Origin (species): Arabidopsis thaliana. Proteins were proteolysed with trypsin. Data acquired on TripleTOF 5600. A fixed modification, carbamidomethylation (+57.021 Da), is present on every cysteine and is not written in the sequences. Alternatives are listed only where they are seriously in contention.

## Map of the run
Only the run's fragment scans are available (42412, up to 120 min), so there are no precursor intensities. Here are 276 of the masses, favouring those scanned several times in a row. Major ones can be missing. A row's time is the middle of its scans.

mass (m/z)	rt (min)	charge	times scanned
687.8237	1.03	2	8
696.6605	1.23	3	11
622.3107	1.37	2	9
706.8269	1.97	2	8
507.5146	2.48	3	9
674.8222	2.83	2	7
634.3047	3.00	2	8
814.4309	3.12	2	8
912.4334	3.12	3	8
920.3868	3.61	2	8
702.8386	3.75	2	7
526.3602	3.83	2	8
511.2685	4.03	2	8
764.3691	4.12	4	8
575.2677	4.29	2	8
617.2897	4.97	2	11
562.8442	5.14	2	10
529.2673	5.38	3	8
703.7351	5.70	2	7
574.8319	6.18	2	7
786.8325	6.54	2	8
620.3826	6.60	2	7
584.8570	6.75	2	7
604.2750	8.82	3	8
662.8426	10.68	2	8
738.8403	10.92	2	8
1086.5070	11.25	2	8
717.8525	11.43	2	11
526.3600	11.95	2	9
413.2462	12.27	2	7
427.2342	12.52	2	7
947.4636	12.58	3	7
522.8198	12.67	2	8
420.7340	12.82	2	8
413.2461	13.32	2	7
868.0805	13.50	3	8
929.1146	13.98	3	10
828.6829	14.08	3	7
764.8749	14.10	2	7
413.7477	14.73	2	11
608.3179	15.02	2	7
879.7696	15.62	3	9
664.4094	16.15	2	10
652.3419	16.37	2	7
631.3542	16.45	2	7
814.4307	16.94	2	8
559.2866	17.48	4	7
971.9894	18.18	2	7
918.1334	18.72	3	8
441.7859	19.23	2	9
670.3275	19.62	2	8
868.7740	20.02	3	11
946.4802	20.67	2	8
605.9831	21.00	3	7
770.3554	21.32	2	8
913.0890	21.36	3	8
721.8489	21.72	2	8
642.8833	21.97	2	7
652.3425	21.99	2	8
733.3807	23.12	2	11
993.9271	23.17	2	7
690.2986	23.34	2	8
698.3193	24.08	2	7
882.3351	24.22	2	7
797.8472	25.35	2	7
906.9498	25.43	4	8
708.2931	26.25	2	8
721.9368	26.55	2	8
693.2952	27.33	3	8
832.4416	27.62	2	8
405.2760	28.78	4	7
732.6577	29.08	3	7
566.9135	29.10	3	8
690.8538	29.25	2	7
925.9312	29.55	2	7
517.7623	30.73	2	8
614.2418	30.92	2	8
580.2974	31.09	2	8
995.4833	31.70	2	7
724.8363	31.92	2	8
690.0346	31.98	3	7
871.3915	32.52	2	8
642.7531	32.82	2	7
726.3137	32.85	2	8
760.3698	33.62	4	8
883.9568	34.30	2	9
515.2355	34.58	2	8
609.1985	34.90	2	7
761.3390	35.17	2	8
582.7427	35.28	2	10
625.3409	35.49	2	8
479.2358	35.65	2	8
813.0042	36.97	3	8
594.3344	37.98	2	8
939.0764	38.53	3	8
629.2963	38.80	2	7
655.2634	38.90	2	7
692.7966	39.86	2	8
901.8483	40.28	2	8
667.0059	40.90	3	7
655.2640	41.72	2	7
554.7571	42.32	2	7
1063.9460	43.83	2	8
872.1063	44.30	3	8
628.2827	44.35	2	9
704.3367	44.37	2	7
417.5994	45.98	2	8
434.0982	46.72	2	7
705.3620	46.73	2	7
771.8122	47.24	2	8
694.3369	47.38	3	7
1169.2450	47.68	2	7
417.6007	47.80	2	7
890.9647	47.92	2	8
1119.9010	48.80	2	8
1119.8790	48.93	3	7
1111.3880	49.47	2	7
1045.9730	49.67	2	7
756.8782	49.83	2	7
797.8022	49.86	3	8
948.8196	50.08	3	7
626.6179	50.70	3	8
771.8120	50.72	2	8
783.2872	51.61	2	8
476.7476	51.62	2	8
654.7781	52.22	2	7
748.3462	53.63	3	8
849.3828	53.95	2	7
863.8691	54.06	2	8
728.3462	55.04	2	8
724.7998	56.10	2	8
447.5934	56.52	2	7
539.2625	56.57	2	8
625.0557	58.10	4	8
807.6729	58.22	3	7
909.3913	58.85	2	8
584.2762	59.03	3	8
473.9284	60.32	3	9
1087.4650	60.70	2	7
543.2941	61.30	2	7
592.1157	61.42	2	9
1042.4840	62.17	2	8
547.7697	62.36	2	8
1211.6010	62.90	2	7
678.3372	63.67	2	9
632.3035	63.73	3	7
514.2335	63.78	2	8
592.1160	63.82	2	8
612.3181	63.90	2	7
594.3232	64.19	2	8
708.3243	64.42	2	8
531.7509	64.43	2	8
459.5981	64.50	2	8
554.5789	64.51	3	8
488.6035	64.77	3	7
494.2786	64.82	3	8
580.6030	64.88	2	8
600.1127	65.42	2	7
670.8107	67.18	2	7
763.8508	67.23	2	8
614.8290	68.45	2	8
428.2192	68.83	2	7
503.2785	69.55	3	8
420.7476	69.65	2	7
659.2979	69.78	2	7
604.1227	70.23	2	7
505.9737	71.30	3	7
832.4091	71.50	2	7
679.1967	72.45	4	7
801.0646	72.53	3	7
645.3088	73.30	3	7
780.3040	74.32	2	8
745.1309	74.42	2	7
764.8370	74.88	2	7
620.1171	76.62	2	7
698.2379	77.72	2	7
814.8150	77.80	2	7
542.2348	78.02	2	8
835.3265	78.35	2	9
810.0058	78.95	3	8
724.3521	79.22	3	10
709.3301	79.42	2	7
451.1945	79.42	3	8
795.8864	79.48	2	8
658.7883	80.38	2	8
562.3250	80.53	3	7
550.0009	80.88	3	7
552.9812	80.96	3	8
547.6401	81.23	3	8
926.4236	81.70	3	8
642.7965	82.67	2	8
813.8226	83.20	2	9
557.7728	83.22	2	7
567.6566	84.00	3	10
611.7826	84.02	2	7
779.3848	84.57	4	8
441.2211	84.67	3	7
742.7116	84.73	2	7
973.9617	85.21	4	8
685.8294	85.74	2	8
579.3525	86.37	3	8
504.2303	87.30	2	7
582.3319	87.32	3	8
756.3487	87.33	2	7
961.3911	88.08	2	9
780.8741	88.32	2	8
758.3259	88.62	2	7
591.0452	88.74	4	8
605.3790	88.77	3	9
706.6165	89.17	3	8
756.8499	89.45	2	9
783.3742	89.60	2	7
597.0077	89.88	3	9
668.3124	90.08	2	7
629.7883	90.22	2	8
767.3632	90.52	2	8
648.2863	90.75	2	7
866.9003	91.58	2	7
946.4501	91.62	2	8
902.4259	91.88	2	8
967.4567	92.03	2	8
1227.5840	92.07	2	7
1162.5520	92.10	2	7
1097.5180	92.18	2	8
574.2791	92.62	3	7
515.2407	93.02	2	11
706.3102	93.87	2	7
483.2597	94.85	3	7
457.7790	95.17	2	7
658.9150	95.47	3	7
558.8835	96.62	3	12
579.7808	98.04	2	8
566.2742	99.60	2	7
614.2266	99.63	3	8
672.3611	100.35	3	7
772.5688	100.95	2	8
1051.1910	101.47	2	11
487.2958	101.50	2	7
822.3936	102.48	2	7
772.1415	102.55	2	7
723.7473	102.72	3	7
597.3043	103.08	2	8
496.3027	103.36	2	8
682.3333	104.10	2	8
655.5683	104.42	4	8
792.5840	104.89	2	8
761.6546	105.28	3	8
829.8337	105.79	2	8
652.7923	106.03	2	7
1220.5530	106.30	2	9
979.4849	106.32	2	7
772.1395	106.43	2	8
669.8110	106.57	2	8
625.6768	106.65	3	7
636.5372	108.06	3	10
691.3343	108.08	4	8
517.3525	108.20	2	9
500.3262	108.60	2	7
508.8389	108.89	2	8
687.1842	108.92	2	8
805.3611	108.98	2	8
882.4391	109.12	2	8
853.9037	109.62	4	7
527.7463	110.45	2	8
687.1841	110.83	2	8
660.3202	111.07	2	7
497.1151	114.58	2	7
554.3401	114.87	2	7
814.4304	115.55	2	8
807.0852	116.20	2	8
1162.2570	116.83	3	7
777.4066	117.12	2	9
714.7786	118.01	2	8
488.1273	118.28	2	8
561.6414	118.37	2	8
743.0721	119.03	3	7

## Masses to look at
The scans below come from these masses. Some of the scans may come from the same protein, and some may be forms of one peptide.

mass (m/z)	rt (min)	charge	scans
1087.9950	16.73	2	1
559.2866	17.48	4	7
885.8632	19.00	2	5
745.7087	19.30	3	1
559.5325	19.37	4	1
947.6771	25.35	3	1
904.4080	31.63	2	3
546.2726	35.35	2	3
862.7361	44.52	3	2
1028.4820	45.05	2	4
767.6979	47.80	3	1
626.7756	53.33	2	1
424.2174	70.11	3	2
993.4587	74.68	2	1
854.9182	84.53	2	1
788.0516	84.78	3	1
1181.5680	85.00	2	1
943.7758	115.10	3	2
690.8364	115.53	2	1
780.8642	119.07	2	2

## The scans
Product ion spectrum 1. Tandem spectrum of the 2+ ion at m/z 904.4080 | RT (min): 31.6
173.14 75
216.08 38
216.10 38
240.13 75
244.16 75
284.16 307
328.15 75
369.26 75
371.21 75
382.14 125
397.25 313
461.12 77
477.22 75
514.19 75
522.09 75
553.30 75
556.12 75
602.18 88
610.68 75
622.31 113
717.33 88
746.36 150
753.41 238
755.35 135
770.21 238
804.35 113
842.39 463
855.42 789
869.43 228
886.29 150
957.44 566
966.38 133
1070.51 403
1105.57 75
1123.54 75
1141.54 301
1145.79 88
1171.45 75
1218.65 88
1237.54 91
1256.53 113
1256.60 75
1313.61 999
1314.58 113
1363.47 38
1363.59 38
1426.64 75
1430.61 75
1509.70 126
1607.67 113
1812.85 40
What each peak is: 842.39 (y8); 957.44 (y9 +D); 1070.51 (y10 +I); 1141.54 (y11 +A); 1256.60 (y12 +D); 1313.61 (y13 +G); 1426.64 (y14 +I); 1607.67 (y15 +T[+79.9663]); 804.35 (y15(2+)); 382.14 (b3 +TVT[+79.9663]); 1123.54 (y11-H2O); 1509.70 (y15-H3PO4); 755.35 (y15-H3PO4(2+)); 284.16 (b3-H3PO4); 397.25 (b4-H3PO4); 477.22 (b4-H2O); 753.41 (b8-H3PO4); 855.42 (precursor-H3PO4(2+))
Sequence: TVT[+79.9663]IGDAIDGGEFSFAK
Assignment confidence: leaning, 80%
Other contenders: T[+79.9663]VTIGDAIDGGEFSFAK [doubtful, 15%]
Protein: Tetratricopeptide repeat (TPR)-like superfamily protein (AN1_LOCUS497, A0A654E862)

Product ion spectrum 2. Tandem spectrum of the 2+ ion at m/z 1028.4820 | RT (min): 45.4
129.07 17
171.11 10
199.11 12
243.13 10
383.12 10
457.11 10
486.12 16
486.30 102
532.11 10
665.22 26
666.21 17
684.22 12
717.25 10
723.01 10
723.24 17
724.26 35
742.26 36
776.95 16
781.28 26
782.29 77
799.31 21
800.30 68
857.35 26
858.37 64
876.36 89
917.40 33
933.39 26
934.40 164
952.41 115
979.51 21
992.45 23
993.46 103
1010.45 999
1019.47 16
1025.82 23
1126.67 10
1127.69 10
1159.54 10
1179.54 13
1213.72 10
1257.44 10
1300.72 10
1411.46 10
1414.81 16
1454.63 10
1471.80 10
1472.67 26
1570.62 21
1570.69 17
What each peak is: 486.30 (y4); 1126.67 (y10); 1213.72 (y11 +S); 1300.72 (y12 +S); 1414.81 (y13 +N); 1471.80 (y14 +G); 1257.44 (b13); 1570.69 (b16 +SII); 1472.67 (b16-H3PO4); 979.51 (precursor-H3PO4(2+)); 1019.47 (precursor-H2O(2+))
Sequence: S[+79.9663]SGSGEGNSSVLDSIIPLTR
Assignment confidence: tentative, 55%
Other contenders: SSGS[+79.9663]GEGNSSVLDSIIPLTR [doubtful, 25%]; SS[+79.9663]GSGEGNSSVLDSIIPLTR [doubtful, 10%]
Protein: Protein TIME FOR COFFEE (TIC, Q94KE2)

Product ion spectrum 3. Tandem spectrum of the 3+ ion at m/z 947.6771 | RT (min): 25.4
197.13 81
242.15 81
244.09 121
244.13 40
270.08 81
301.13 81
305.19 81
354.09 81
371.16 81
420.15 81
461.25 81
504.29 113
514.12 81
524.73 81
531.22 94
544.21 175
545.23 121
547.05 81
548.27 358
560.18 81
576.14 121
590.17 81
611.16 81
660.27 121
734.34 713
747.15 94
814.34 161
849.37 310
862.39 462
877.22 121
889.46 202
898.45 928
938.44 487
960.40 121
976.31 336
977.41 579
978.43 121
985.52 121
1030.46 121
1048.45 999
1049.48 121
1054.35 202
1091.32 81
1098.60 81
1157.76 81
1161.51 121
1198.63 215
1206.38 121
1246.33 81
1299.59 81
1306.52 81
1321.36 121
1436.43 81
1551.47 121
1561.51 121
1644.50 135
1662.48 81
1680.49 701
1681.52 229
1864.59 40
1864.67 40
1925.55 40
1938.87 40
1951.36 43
What each peak is: 305.19 (y3 +ASK); 548.27 (y5 +NE); 734.34 (y7 +GE); 862.39 (y9 +GA); 977.41 (y10 +D); 1048.45 (y11 +A); 524.73 (y11(2+)); 1161.51 (y12 +I); 877.22 (b8); 976.31 (b9 +V); 1091.32 (b10 +D); 1206.38 (b11 +D); 1321.36 (b12 +D); 1436.43 (b13 +D); 1551.47 (b14 +D); 1680.49 (b15 +E); 1864.59 (b17 +IA); 531.22 (y5-NH3); 660.27 (y6-NH3); 960.40 (y10-NH3); 1030.46 (y11-H2O); 270.08 (b3-H2O); 1662.48 (b15-H2O); 244.09 (internal EN); 1681.52 (b15 M+1)
Sequence: DGDEDDDDVDDDDDEIADGAGENEASK
Assignment confidence: confident, 99%
Other contenders: none
Protein: Nascent polypeptide-associated complex subunit alpha-like protein 4 (At4g10480, Q9SZY1)

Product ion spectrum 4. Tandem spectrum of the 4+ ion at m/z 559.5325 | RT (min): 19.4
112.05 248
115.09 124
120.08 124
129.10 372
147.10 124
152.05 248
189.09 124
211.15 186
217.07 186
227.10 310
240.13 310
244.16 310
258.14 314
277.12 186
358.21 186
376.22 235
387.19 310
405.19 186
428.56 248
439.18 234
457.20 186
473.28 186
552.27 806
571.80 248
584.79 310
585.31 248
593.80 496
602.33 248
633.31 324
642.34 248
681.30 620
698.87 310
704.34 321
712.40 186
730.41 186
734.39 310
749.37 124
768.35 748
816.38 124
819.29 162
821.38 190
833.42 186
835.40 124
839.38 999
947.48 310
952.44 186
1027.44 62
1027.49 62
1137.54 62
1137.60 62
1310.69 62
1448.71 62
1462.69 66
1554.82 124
What each peak is: 552.27 (y4); 681.30 (y5 +E); 768.35 (y6 +S); 839.38 (y7 +A); 952.44 (y8 +I); 129.10 (b2(2+) +KK); 602.33 (b5 +DET); 730.41 (b6 +K); 593.80 (b10(2+)); 642.34 (b11(2+) +P); 428.56 (b11(3+)); 698.87 (b12(2+) +I); 734.39 (b13(2+) +A); 1554.82 (b14 +S); 258.14 (y2-H2O); 387.19 (y3-H2O); 821.38 (y7-H2O); 712.40 (b6-H2O); 584.79 (b10-H2O(2+)); 833.42 (b15-H2O(2+)); 277.12 (internal EF); 457.20 (internal PEET)
Sequence: KKDETKPEETPIASEFEQ[+0.9840]K
Assignment confidence: fairly confident, 95%
Other contenders: none
Protein: Dehydrin ERD14 (ERD14, P42763)

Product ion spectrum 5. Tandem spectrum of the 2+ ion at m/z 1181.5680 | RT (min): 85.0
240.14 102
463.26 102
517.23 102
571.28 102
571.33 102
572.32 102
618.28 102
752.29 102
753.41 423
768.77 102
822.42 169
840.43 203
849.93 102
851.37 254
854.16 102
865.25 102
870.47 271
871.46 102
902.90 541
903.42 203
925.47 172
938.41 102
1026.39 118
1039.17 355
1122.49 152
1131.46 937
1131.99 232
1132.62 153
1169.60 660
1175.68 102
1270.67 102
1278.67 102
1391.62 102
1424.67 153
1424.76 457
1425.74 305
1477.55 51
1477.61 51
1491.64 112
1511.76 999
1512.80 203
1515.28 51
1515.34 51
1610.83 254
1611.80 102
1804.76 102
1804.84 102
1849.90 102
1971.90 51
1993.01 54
What each peak is: 571.33 (y5); 870.47 (y8 +PTT); 1169.60 (y11 +PTT); 1270.67 (y12 +T); 1424.76 (y14 +PG); 1511.76 (y15 +S); 1610.83 (y16 +V); 1849.90 (y19 +PAA); 925.47 (y19(2+)); 752.29 (b7); 851.37 (b8 +V); 938.41 (b9 +S); 1391.62 (b14); 753.41 (b8-H3PO4); 840.43 (b9-H3PO4); 1971.90 (b20-H2O); 1993.01 (b21-H3PO4); 1132.62 (precursor-H3PO4(2+)); 871.46 (y8 M+1)
Sequence: S[+79.9663]LTMPAAVSPGTPTTPTTPTTPR
Assignment confidence: leaning, 80%
Other contenders: SLT[+79.9663]MPAAVSPGTPTTPTTPTTPR [doubtful, 10%]
Protein: Dormancy-associated protein 1 (DRM1, B9DGG8)

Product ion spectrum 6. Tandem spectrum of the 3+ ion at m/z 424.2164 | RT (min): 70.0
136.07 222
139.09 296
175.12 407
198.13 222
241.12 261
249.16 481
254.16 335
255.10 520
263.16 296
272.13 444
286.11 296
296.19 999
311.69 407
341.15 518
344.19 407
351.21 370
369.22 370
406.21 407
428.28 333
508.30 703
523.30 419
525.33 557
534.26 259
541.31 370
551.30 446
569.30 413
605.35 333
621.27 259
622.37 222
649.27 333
What each peak is: 175.12 (y1 +R); 428.28 (y3 +PR); 525.33 (y4 +P); 263.16 (y4(2+)); 622.37 (y5 +P); 311.69 (y5(2+)); 272.13 (b2 +DR); 649.27 (b5 +S[+79.9663]PL); 508.30 (y4-NH3); 605.35 (y5-NH3); 569.30 (y9-H2O(2+)); 255.10 (b2-NH3); 341.15 (b3-H3PO4); 551.30 (b5-H3PO4); 621.27 (a5); 254.16 (internal PR); 351.21 (internal PPR)
Sequence: DRS[+79.9663]PLPPPRR
Assignment confidence: fairly confident, 85%
Other contenders: none

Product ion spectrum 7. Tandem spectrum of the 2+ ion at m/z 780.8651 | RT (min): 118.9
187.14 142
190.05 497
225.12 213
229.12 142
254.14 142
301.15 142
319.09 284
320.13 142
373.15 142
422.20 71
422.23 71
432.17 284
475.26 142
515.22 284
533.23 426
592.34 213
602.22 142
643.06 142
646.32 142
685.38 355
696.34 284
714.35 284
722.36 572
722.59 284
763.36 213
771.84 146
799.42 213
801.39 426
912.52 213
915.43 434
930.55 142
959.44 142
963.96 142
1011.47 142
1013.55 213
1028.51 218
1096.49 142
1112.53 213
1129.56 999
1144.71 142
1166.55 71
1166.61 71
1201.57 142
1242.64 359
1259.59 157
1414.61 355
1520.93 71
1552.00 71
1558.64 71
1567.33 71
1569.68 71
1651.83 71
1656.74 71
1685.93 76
What each peak is: 714.35 (y6); 801.39 (y7 +S); 915.43 (y8 +N); 1028.51 (y9 +L); 1129.56 (y10 +T); 1242.64 (y11 +L); 190.05 (b1 +[+42.0106]-M[+15.9949]); 319.09 (b2 +E); 432.17 (b3 +L); 533.23 (b4 +T); 646.32 (b5 +L); 1414.61 (b12); 696.34 (y6-H2O); 930.55 (y9-H3PO4); 1011.47 (y9-NH3); 1112.53 (y10-NH3); 515.22 (b4-H2O); 771.84 (precursor-H2O(2+))
Sequence: [+42.0106]-M[+15.9949]ELTLNSSSS[+79.9663]LIK
Assignment confidence: tentative, 55%
Other contenders: [+42.0106]-M[+15.9949]ELTLNSSS[+79.9663]SLIK [doubtful, 25%]; [+42.0106]-M[+15.9949]ELTLNSS[+79.9663]SSLIK [doubtful, 20%]
Protein: Beta-amylase 3, chloroplastic (BAM3, O23553)

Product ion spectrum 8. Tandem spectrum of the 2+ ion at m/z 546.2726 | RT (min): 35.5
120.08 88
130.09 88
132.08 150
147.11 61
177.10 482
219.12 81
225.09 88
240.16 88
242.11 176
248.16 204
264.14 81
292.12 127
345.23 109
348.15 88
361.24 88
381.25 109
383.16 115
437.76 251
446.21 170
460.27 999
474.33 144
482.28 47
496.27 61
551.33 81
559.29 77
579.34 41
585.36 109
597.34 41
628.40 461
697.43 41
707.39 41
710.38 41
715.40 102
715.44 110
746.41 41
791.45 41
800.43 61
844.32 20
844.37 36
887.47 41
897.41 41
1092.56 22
What each peak is: 147.11 (y1 +K); 248.16 (y2 +T); 345.23 (y3 +P); 800.43 (y7); 844.37 (b8); 130.09 (y1-NH3)
Sequence: SGM[+15.9949]LVQDPTK
Assignment confidence: fairly confident, 90%
Other contenders: none
Protein: Plant UBX domain-containing protein 3 (PUX3, Q9SUG6)

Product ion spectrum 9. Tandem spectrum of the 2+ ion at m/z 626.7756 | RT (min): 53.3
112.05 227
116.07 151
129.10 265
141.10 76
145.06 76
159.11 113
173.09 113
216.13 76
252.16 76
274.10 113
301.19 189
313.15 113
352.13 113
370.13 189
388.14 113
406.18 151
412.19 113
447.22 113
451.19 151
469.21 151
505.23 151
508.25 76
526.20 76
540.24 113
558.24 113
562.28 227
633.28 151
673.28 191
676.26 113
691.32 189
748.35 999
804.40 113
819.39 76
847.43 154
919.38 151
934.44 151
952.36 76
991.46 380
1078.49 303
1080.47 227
What each peak is: 991.46 (y7); 1078.49 (y8 +S); 406.18 (y6-NH3(2+)); 447.22 (b8-H3PO4(2+))
Sequence: SSSYSRS[+79.9663]RSR
Assignment confidence: doubtful, 20%
Other contenders: SSSYS[+79.9663]RSRSR [doubtful, 20%]; SSSYSRSRS[+79.9663]R [doubtful, 15%]; SSSY[+79.9663]SRSRSR [doubtful, 10%]
Protein: DEAD-box ATP-dependent RNA helicase 40 (RH40, Q9SQV1), if the peptide is right

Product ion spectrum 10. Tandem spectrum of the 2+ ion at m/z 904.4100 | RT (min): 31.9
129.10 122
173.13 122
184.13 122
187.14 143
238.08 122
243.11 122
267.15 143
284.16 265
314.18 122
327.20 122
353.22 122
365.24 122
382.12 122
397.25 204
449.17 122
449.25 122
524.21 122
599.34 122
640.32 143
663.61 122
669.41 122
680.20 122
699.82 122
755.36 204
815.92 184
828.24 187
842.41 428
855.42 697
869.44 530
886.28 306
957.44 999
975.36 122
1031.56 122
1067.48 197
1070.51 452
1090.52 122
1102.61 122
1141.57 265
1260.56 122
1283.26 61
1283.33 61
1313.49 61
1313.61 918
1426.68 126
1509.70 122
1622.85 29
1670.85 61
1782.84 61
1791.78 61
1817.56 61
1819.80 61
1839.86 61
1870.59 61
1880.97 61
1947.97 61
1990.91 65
What each peak is: 599.34 (y5); 842.41 (y8 +GGE); 957.44 (y9 +D); 1070.51 (y10 +I); 1141.57 (y11 +A); 1313.61 (y13 +GD); 1426.68 (y14 +I); 382.12 (b3 +T[+79.9663]VT); 1509.70 (y15-H2O); 755.36 (y15-H2O(2+)); 284.16 (b3-H3PO4); 397.25 (b4-H3PO4); 640.32 (b7-H3PO4); 855.42 (precursor-H3PO4(2+))
Sequence: T[+79.9663]VTIGDAIDGGEFSFAK
Assignment confidence: tentative, 45%
Other contenders: TVT[+79.9663]IGDAIDGGEFSFAK [tentative, 45%]
Protein: Tetratricopeptide repeat (TPR)-like superfamily protein (AN1_LOCUS497, A0A654E862)

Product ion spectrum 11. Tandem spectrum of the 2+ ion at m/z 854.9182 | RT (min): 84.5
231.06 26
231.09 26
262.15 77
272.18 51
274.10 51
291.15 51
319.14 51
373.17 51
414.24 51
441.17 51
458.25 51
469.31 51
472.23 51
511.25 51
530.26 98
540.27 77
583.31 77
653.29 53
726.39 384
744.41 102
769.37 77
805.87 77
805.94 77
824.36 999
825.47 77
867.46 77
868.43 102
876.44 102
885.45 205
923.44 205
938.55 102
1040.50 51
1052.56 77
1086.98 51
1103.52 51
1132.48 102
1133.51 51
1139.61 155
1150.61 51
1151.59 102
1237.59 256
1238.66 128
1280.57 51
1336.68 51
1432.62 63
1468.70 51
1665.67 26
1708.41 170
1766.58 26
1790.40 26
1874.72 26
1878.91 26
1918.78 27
What each peak is: 262.15 (y2 +SR); 824.36 (y7); 923.44 (y8 +V); 1237.59 (y11 +SNL); 1336.68 (y12 +V); 274.10 (b3 +GES); 373.17 (b4 +V); 472.23 (b5 +V); 885.45 (b9); 530.26 (y5-H3PO4); 726.39 (y7-H3PO4); 825.47 (y8-H3PO4); 938.55 (y9-H3PO4); 1052.56 (y10-H3PO4); 1133.51 (y10-NH3); 1139.61 (y11-H3PO4); 1238.66 (y12-H3PO4); 769.37 (b8-NH3); 867.46 (b9-H2O); 868.43 (b9-NH3); 805.94 (precursor-H3PO4(2+)); 414.24 (internal VSNL)
Sequence: GESVVSNLVPVQS[+79.9663]ASR
Assignment confidence: leaning, 80%
Other contenders: GESVVSNLVPVQSAS[+79.9663]R [doubtful, 20%]
Protein: Eukaryotic translation initiation factor isoform 4G-1 (EIF(ISO)4G1, Q93ZT6)

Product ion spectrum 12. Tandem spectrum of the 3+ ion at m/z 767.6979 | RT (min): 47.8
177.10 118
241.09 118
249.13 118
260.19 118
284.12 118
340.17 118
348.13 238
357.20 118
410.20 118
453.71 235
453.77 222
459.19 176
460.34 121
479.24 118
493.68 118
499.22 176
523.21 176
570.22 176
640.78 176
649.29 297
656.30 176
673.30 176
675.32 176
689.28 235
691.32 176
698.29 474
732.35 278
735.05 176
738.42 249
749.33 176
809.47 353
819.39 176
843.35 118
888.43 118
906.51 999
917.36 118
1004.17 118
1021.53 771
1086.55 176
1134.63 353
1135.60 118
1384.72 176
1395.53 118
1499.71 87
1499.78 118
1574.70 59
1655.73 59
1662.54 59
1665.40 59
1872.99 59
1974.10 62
What each peak is: 260.19 (y2 +IK); 738.42 (y6); 809.47 (y7 +A); 906.51 (y8 +P); 453.77 (y8(2+)); 1021.53 (y9 +D); 1134.63 (y10 +L); 1384.72 (y12 +SY); 1499.78 (y13 +D); 689.28 (b5); 917.36 (b7 +LD); 459.19 (b7(2+)); 640.78 (b10(2+) +SYL); 1395.53 (b11 +D); 698.29 (b11(2+)); 340.17 (b3-H3PO4); 819.39 (b7-H3PO4); 410.20 (b7-H3PO4(2+)); 453.71 (b8-H3PO4(2+)); 493.68 (b8-H2O(2+)); 649.29 (b11-H3PO4(2+)); 735.05 (precursor-H3PO4(3+)); 479.24 (internal FMSL)
Sequence: RNS[+79.9663]NHLDSYLDPAFMSLIK
Assignment confidence: confident, 99%
Other contenders: none
Protein: Appr-1-p processing enzyme family protein (At1g69340, Q94JV1)

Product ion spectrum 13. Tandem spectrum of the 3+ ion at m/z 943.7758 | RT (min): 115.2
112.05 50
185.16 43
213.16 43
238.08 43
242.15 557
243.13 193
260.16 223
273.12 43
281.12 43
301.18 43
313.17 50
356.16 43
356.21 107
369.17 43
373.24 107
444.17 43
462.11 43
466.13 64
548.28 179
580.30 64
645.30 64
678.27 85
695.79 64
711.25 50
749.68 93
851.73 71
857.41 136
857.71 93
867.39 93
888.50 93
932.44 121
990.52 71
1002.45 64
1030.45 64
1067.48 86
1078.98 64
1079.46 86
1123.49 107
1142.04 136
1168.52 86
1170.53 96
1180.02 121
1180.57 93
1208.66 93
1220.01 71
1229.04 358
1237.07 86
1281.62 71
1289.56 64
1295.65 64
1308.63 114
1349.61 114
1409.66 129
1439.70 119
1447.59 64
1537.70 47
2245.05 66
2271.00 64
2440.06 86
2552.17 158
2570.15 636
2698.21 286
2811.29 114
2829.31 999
What each peak is: 260.16 (y2 +QL); 373.24 (y3 +L); 1208.66 (y11); 1295.65 (y12 +S); 1439.70 (y14 +GS); 213.16 (b2 +LV); 678.27 (b6); 1289.56 (b12); 1447.59 (b14 +TG); 1079.46 (b21(2+)); 1229.04 (b24(2+) +DLA); 2570.15 (b25 +L); 2698.21 (b26 +Q); 1349.61 (b26(2+)); 242.15 (y2-H2O); 243.13 (y2-NH3); 356.21 (y3-NH3); 888.50 (y8-H2O); 1067.48 (y21-H2O(2+)); 580.30 (b6-H3PO4); 1030.45 (b21-H3PO4(2+)); 2440.06 (b24-NH3); 1180.02 (b24-H3PO4(2+)); 1220.01 (b24-H2O(2+)); 2552.17 (b25-H2O); 185.16 (a2); 2829.31 (precursor); 466.13 (internal SPNS[+79.9663])
Sequence: LVSPNS[+79.9663]PGSNQQTGSSSSQHPDLALQL
Assignment confidence: tentative, 50%
Other contenders: LVS[+79.9663]PNSPGSNQQTGSSSSQHPDLALQL [tentative, 40%]
Protein: At1g20670 (At1g20670, Q9LM88)

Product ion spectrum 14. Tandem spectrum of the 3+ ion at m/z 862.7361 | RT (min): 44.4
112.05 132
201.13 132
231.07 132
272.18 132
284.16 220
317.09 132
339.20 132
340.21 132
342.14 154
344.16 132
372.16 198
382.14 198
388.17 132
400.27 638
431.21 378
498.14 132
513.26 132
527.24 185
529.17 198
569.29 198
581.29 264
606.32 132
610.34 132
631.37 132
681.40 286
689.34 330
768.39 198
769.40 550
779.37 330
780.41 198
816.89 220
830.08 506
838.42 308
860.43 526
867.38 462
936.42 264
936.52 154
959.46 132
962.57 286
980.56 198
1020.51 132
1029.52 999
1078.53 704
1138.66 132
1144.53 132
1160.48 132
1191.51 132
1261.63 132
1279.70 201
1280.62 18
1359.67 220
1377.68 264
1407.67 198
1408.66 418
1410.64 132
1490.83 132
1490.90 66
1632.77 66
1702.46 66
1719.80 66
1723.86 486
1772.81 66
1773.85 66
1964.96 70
What each peak is: 400.27 (y3 +PRK); 581.29 (y4 +T[+79.9663]); 779.37 (y6 +PT); 1078.53 (y9 +PTT); 1280.62 (y11 +TT); 1377.68 (y12 +P); 689.34 (y12(2+)); 768.39 (y14(2+) +GT); 1632.77 (y15 +P); 816.89 (y15(2+)); 1719.80 (y16 +S); 860.43 (y16(2+)); 1029.52 (y20(2+)); 382.14 (b3 +S[+79.9663]LT); 529.17 (b4 +M[+15.9949]); 867.38 (b8); 1407.67 (b14); 681.40 (y6-H3PO4); 980.56 (y9-H3PO4); 1279.70 (y12-H3PO4); 1359.67 (y12-H2O); 1020.51 (y20-H2O(2+)); 1144.53 (y22-H2O(2+)); 284.16 (b3-H3PO4); 431.21 (b4-H3PO4); 769.40 (b8-H3PO4); 936.42 (b9-H2O); 1191.51 (b12-H2O); 1410.64 (b15-H3PO4); 830.08 (precursor-H3PO4(3+)); 339.20 (internal PAAV)
Sequence: S[+79.9663]LTM[+15.9949]PAAVSPGTPTTPTTPTT[+79.9663]PRK
Assignment confidence: tentative, 60%
Other contenders: SLT[+79.9663]M[+15.9949]PAAVSPGTPTTPTTPTT[+79.9663]PRK [doubtful, 35%]
Protein: Dormancy-associated protein 1 (DRM1, B9DGG8)

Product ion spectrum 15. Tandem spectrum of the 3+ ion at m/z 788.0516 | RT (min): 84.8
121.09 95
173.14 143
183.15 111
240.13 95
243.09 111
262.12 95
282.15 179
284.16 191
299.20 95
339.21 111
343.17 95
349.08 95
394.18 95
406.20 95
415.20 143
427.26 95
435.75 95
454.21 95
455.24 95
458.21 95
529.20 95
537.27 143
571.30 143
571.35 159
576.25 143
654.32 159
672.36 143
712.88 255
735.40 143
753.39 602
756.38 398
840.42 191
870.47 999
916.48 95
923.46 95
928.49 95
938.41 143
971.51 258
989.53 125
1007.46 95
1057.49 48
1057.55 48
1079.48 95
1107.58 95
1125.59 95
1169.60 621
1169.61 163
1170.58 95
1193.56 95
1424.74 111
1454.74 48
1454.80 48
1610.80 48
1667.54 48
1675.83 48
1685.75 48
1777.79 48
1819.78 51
What each peak is: 571.30 (y5); 672.36 (y6 +T); 870.47 (y8 +PT); 435.75 (y8(2+)); 971.51 (y9 +T); 1169.61 (y11 +PT); 1424.74 (y14 +PGT); 712.88 (y14(2+)); 756.38 (y15(2+) +S); 1610.80 (y16 +V); 938.41 (b9); 1193.56 (b12 +PGT); 916.48 (y19-H2O(2+)); 284.16 (b3-H3PO4); 415.20 (b4-H3PO4); 654.32 (b7-H3PO4); 753.39 (b8-H3PO4); 840.42 (b9-H3PO4); 339.21 (internal PAAV); 343.17 (internal SPGT)
Sequence: S[+79.9663]LTMPAAVSPGTPTTPTTPTTPR
Assignment confidence: tentative, 60%
Other contenders: SLT[+79.9663]MPAAVSPGTPTTPTTPTTPR [doubtful, 30%]
Protein: Dormancy-associated protein 1 (DRM1, B9DGG8)

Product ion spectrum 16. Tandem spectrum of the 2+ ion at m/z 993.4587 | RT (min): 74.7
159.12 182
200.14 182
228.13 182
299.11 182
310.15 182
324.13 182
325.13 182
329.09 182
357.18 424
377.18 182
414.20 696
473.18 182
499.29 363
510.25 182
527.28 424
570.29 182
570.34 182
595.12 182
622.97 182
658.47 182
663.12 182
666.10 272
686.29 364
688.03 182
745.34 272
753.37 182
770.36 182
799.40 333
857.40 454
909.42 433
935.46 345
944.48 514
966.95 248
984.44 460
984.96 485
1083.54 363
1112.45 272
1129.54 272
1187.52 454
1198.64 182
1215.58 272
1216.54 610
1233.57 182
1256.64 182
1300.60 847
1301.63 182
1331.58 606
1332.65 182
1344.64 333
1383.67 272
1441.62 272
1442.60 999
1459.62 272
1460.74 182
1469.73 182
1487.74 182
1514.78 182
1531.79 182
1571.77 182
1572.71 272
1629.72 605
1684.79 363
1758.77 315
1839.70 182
What each peak is: 686.29 (y6); 799.40 (y7 +I); 1129.54 (y10 +SDQ); 1216.54 (y11 +S); 1331.58 (y12 +D); 1459.62 (y13 +Q); 1572.71 (y14 +I); 1629.72 (y15 +G); 1758.77 (y16 +E); 228.13 (b2 +NL); 357.18 (b3 +E); 414.20 (b4 +G); 527.28 (b5 +I); 770.36 (b7 +QD); 857.40 (b8 +S); 1187.52 (b11 +SDQ); 1300.60 (b12 +I); 909.42 (y8-H2O); 1112.45 (y10-NH3); 1233.57 (y12-H3PO4); 1441.62 (y13-H2O); 1442.60 (y13-NH3); 1531.79 (y15-H3PO4); 510.25 (b5-NH3); 753.37 (b7-NH3); 1383.67 (b13-H2O); 1571.77 (b15-H3PO4); 1684.79 (b16-H3PO4); 200.14 (a2); 499.29 (a5); 944.48 (precursor-H3PO4(2+)); 984.44 (precursor-H2O(2+)); 984.96 (precursor-NH3(2+))
Sequence: NLEGIQDSSDQITTS[+79.9663]LGK
Assignment confidence: leaning, 70%
Other contenders: NLEGIQDSSDQITT[+79.9663]SLGK [doubtful, 20%]; NLEGIQDSSDQIT[+79.9663]TSLGK [doubtful, 10%]
Protein: Cryptochrome-2 (CRY2, Q96524)

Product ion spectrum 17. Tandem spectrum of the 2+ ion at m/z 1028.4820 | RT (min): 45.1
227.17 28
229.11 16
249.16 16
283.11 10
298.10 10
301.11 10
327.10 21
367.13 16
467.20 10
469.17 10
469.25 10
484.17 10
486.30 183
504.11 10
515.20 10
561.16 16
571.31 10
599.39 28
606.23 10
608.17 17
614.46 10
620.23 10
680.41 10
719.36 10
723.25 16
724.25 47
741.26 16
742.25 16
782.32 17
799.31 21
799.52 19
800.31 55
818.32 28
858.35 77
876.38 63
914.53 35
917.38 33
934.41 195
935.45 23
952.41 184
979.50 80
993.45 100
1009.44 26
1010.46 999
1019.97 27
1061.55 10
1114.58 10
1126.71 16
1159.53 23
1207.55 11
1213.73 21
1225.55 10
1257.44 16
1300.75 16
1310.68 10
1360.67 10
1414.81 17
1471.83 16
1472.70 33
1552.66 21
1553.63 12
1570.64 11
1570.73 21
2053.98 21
What each peak is: 486.30 (y4); 599.39 (y5 +I); 799.52 (y7 +SI); 914.53 (y8 +D); 1126.71 (y10 +VL); 1213.73 (y11 +S); 1300.75 (y12 +S); 1414.81 (y13 +N); 1471.83 (y14 +G); 1257.44 (b13); 1570.64 (b16 +SII); 301.11 (b4-H3PO4); 1159.53 (b13-H3PO4); 1472.70 (b16-H3PO4); 1552.66 (b16-H2O); 1553.63 (b16-NH3); 979.50 (precursor-H3PO4(2+)); 1019.97 (precursor-NH3(2+))
Sequence: S[+79.9663]SGSGEGNSSVLDSIIPLTR
Assignment confidence: tentative, 60%
Other contenders: SSGS[+79.9663]GEGNSSVLDSIIPLTR [doubtful, 25%]; SS[+79.9663]GSGEGNSSVLDSIIPLTR [doubtful, 10%]
Protein: Protein TIME FOR COFFEE (TIC, Q94KE2)

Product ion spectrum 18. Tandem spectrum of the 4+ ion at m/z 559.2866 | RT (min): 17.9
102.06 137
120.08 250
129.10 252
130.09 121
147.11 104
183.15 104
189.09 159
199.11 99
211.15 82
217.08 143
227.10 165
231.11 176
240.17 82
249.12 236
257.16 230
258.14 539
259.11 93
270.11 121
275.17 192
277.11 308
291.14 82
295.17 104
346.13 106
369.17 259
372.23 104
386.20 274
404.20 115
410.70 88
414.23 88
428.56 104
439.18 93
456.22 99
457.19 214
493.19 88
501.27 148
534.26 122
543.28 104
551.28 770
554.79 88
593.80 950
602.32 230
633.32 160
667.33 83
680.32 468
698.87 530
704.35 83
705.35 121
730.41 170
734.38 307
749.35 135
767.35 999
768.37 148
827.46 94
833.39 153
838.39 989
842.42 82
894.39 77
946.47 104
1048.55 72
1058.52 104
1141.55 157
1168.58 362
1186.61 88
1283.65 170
Against scan 4, the neutral mass is about 0.98 Da lighter. Shared peaks include scan 4's b2(2+), b5, b6, b10(2+), b11(3+), b12(2+) and b13(2+). Moved by the same mass: that scan's y4 to 551.28, y5 to 680.32, y6 to 767.35, y7 to 838.39.
What each peak is: 147.11 (y1 +K); 275.17 (y2 +Q); 551.28 (y4 +FE); 680.32 (y5 +E); 767.35 (y6 +S); 838.39 (y7 +A); 1048.55 (y9 +PI); 704.35 (y12(2+) +EET); 129.10 (b2(2+) +KK); 372.23 (b3 +D); 501.27 (b4 +E); 602.32 (b5 +T); 730.41 (b6 +K); 827.46 (b7 +P); 414.23 (b7(2+)); 543.28 (b9(2+) +EE); 1186.61 (b10 +T); 593.80 (b10(2+)); 1283.65 (b11 +P); 428.56 (b11(3+)); 698.87 (b12(2+) +I); 734.38 (b13(2+) +A); 842.42 (b15(2+) +SE); 130.09 (y1-NH3); 257.16 (y2-H2O); 258.14 (y2-NH3); 386.20 (y3-H2O); 534.26 (y4-NH3); 749.35 (y6-H2O); 410.70 (y7-H2O(2+)); 240.17 (b2-NH3); 1168.58 (b10-H2O); 633.32 (b11-H2O(2+)); 554.79 (precursor-H2O(4+)); 199.11 (internal TP); 227.10 (internal PE); 249.12 (internal EF-CO); 259.11 (internal EF-H2O); 277.11 (internal EF); 346.13 (internal DET); 457.19 (internal PEET); 493.19 (internal SEFE); 667.33 (internal PEETPI); 102.06 (imm. E); 120.08 (imm. F)
Sequence: KKDETKPEETPIASEFEQK
Assignment confidence: confident, 99%
Other contenders: none
Protein: Dehydrin ERD14 (ERD14, P42763)

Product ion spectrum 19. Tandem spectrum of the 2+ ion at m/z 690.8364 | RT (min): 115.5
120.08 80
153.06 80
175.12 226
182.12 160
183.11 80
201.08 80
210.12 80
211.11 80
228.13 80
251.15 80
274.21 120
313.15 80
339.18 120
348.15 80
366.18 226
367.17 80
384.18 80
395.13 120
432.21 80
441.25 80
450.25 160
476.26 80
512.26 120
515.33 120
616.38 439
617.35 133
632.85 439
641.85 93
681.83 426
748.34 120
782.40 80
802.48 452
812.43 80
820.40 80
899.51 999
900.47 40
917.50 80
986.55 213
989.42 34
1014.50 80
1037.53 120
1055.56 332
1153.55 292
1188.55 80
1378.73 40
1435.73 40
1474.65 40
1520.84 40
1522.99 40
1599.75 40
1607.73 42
What each peak is: 175.12 (y1 +R); 515.33 (y4 +QIV); 616.38 (y5 +T); 802.48 (y6 +W); 899.51 (y7 +P); 450.25 (y7(2+)); 986.55 (y8 +S); 1153.55 (y9 +S[+79.9663]); 228.13 (b2 +QV); 395.13 (b3 +S[+79.9663]); 441.25 (y7-H2O(2+)); 1055.56 (y9-H3PO4); 210.12 (b2-H2O); 211.11 (b2-NH3); 384.18 (b4-H3PO4); 1188.55 (b10-H2O); 641.85 (precursor-H3PO4(2+)); 681.83 (precursor-H2O(2+))
Sequence: QVS[+79.9663]SPWTQIVR
Assignment confidence: confident, 98%
Other contenders: none
Protein: La-related protein 1C (LARP1C, Q94K80)

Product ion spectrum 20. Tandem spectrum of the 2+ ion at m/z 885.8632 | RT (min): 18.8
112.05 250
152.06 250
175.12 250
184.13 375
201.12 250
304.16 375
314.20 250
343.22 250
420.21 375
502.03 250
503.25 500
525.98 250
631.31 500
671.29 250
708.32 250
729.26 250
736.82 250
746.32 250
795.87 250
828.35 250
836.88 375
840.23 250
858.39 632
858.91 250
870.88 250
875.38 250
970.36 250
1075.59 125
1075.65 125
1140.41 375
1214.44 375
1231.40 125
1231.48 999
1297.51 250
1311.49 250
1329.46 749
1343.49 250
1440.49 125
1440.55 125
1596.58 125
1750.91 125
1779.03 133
What each peak is: no assignments
Sequence: unassigned

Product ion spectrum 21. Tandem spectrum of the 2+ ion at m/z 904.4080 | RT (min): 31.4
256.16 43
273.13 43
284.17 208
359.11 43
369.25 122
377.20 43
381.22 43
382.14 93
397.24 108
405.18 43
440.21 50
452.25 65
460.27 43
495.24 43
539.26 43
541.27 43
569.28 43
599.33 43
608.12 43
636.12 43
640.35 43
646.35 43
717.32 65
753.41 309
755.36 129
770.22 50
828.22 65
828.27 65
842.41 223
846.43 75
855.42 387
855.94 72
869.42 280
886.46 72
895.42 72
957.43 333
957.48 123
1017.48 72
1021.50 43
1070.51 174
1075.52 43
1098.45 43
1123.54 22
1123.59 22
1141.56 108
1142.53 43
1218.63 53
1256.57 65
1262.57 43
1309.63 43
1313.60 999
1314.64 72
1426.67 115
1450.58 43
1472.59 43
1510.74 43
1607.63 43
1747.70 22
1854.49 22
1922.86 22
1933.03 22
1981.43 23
What each peak is: 452.25 (y4); 599.33 (y5 +F); 842.41 (y8 +GGE); 957.43 (y9 +D); 1070.51 (y10 +I); 1141.56 (y11 +A); 1256.57 (y12 +D); 1313.60 (y13 +G); 1426.67 (y14 +I); 382.14 (b3 +TVT[+79.9663]); 1123.54 (y11-H2O); 755.36 (y15-H3PO4(2+)); 284.17 (b3-H3PO4); 397.24 (b4-H3PO4); 569.28 (b6-H3PO4); 753.41 (b8-H3PO4); 855.42 (precursor-H3PO4(2+)); 895.42 (precursor-H2O(2+))
Sequence: TVT[+79.9663]IGDAIDGGEFSFAK
Assignment confidence: tentative, 55%
Other contenders: T[+79.9663]VTIGDAIDGGEFSFAK [tentative, 45%]
Protein: Tetratricopeptide repeat (TPR)-like superfamily protein (AN1_LOCUS497, A0A654E862)

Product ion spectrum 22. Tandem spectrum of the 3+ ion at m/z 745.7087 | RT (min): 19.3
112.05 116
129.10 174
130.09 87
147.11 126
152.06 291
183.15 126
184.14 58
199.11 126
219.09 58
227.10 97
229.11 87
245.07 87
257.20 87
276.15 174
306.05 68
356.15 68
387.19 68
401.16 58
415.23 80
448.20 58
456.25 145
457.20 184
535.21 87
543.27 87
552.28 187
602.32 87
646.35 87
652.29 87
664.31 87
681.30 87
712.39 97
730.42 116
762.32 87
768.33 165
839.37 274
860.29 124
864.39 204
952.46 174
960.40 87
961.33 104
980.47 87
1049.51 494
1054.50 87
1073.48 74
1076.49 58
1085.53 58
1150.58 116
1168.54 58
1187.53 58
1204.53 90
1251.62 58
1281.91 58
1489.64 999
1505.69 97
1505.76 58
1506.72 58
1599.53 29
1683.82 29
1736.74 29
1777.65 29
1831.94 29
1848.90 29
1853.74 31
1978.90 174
The same neutral mass as scan 4, at another charge and at about the same time. The peaks in common include that scan's b5, b6, y4, y5, y6, y7 and y8.
What each peak is: 147.11 (y1 +K); 276.15 (y2 +Q[+0.9840]); 552.28 (y4 +FE); 681.30 (y5 +E); 768.33 (y6 +S); 839.37 (y7 +A); 952.46 (y8 +I); 1049.51 (y9 +P); 1150.58 (y10 +T); 1505.69 (y13 +PEE); 1978.90 (y17); 257.20 (b2 +KK); 129.10 (b2(2+)); 602.32 (b5 +DET); 730.42 (b6 +K); 1085.53 (b9 +PEE); 543.27 (b9(2+)); 1683.82 (b15); 980.47 (b17(2+) +FE); 130.09 (y1-NH3); 387.19 (y3-H2O); 712.39 (b6-H2O); 199.11 (internal TP); 227.10 (internal PE); 245.07 (internal DE); 456.25 (internal ETKP)
Sequence: KKDETKPEETPIASEFEQ[+0.9840]K
Assignment confidence: confident, 99%
Other contenders: none
Protein: Dehydrin ERD14 (ERD14, P42763)

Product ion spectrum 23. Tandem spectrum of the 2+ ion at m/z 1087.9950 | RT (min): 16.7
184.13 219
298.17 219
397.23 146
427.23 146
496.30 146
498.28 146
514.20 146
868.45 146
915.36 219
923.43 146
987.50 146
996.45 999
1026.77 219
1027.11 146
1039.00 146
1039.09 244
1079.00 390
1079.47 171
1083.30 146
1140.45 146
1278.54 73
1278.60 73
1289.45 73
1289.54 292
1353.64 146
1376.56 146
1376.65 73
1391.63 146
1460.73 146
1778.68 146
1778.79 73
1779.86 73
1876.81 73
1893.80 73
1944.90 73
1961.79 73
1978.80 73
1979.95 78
What each peak is: 514.20 (y4); 915.36 (y8); 1289.54 (y12); 1376.56 (y13 +S); 1778.68 (y17); 1978.80 (y19 +TV); 298.17 (b3 +VPT); 496.30 (b5 +VV); 1460.73 (b15); 1278.60 (y13-H3PO4); 1779.86 (y18-H3PO4); 1961.79 (y19-NH3); 868.45 (b9-H2O); 1039.00 (precursor-H3PO4(2+)); 1079.00 (precursor-H2O(2+)); 1079.47 (precursor-NH3(2+))
Sequence: VPTVVESSSSSTVEASNS[+79.9663]AEK
Assignment confidence: tentative, 55%
Other contenders: VPTVVESSSSSTVEAS[+79.9663]NSAEK [doubtful, 30%]
Protein: DEAD-box ATP-dependent RNA helicase 38 (RH38, Q93ZG7)

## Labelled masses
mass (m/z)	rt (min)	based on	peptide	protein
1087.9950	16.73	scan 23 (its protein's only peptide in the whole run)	VPTVVESSSSSTVEASNS[+79.9663]AEK (site uncertain)	RH38 (rests on one peptide)
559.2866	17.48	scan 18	KKDETKPEETPIASEFEQK	ERD14
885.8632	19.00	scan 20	unlabelled	-
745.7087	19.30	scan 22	KKDETKPEETPIASEFEQ[+0.9840]K	ERD14
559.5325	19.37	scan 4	KKDETKPEETPIASEFEQ[+0.9840]K	ERD14
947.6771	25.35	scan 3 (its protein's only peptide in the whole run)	DGDEDDDDVDDDDDEIADGAGENEASK	At4g10480 (rests on one peptide)
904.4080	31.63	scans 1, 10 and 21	TVT[+79.9663]IGDAIDGGEFSFAK (site uncertain)	Tetratricopeptide repeat (TPR)-like superfamily protein (A0A654E862)
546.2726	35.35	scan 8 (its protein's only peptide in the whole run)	SGM[+15.9949]LVQDPTK	PUX3 (rests on one peptide)
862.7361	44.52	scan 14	S[+79.9663]LTM[+15.9949]PAAVSPGTPTTPTTPTT[+79.9663]PRK (site uncertain)	DRM1
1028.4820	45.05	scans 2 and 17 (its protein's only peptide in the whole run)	S[+79.9663]SGSGEGNSSVLDSIIPLTR (site uncertain)	TIC (rests on one peptide)
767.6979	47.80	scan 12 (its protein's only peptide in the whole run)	RNS[+79.9663]NHLDSYLDPAFMSLIK	Appr-1-p processing enzyme family protein (Q94JV1) (rests on one peptide)
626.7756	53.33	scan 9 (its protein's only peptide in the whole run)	SSSYSRS[+79.9663]RSR (only a guess)	RH40, if the peptide is right (rests on one peptide)
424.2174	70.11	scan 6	DRS[+79.9663]PLPPPRR	-
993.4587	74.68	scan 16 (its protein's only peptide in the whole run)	NLEGIQDSSDQITTS[+79.9663]LGK (site uncertain)	CRY2 (rests on one peptide)
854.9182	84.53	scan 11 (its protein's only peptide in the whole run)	GESVVSNLVPVQS[+79.9663]ASR (site uncertain)	EIF(ISO)4G1 (rests on one peptide)
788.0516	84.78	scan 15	S[+79.9663]LTMPAAVSPGTPTTPTTPTTPR (site uncertain)	DRM1
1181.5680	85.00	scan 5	S[+79.9663]LTMPAAVSPGTPTTPTTPTTPR (site uncertain)	DRM1
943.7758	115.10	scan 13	LVSPNS[+79.9663]PGSNQQTGSSSSQHPDLALQL (site uncertain)	At1g20670 (Q9LM88)
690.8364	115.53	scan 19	QVS[+79.9663]SPWTQIVR	LARP1C
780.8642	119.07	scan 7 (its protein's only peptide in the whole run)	[+42.0106]-M[+15.9949]ELTLNSSSS[+79.9663]LIK (site uncertain)	BAM3 (rests on one peptide)

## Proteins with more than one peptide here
- Scans 5, 14 and 15: 2 peptides of Dormancy-associated protein 1 (DRM1, B9DGG8). These scans cover residues 50-73 of its 132 residues.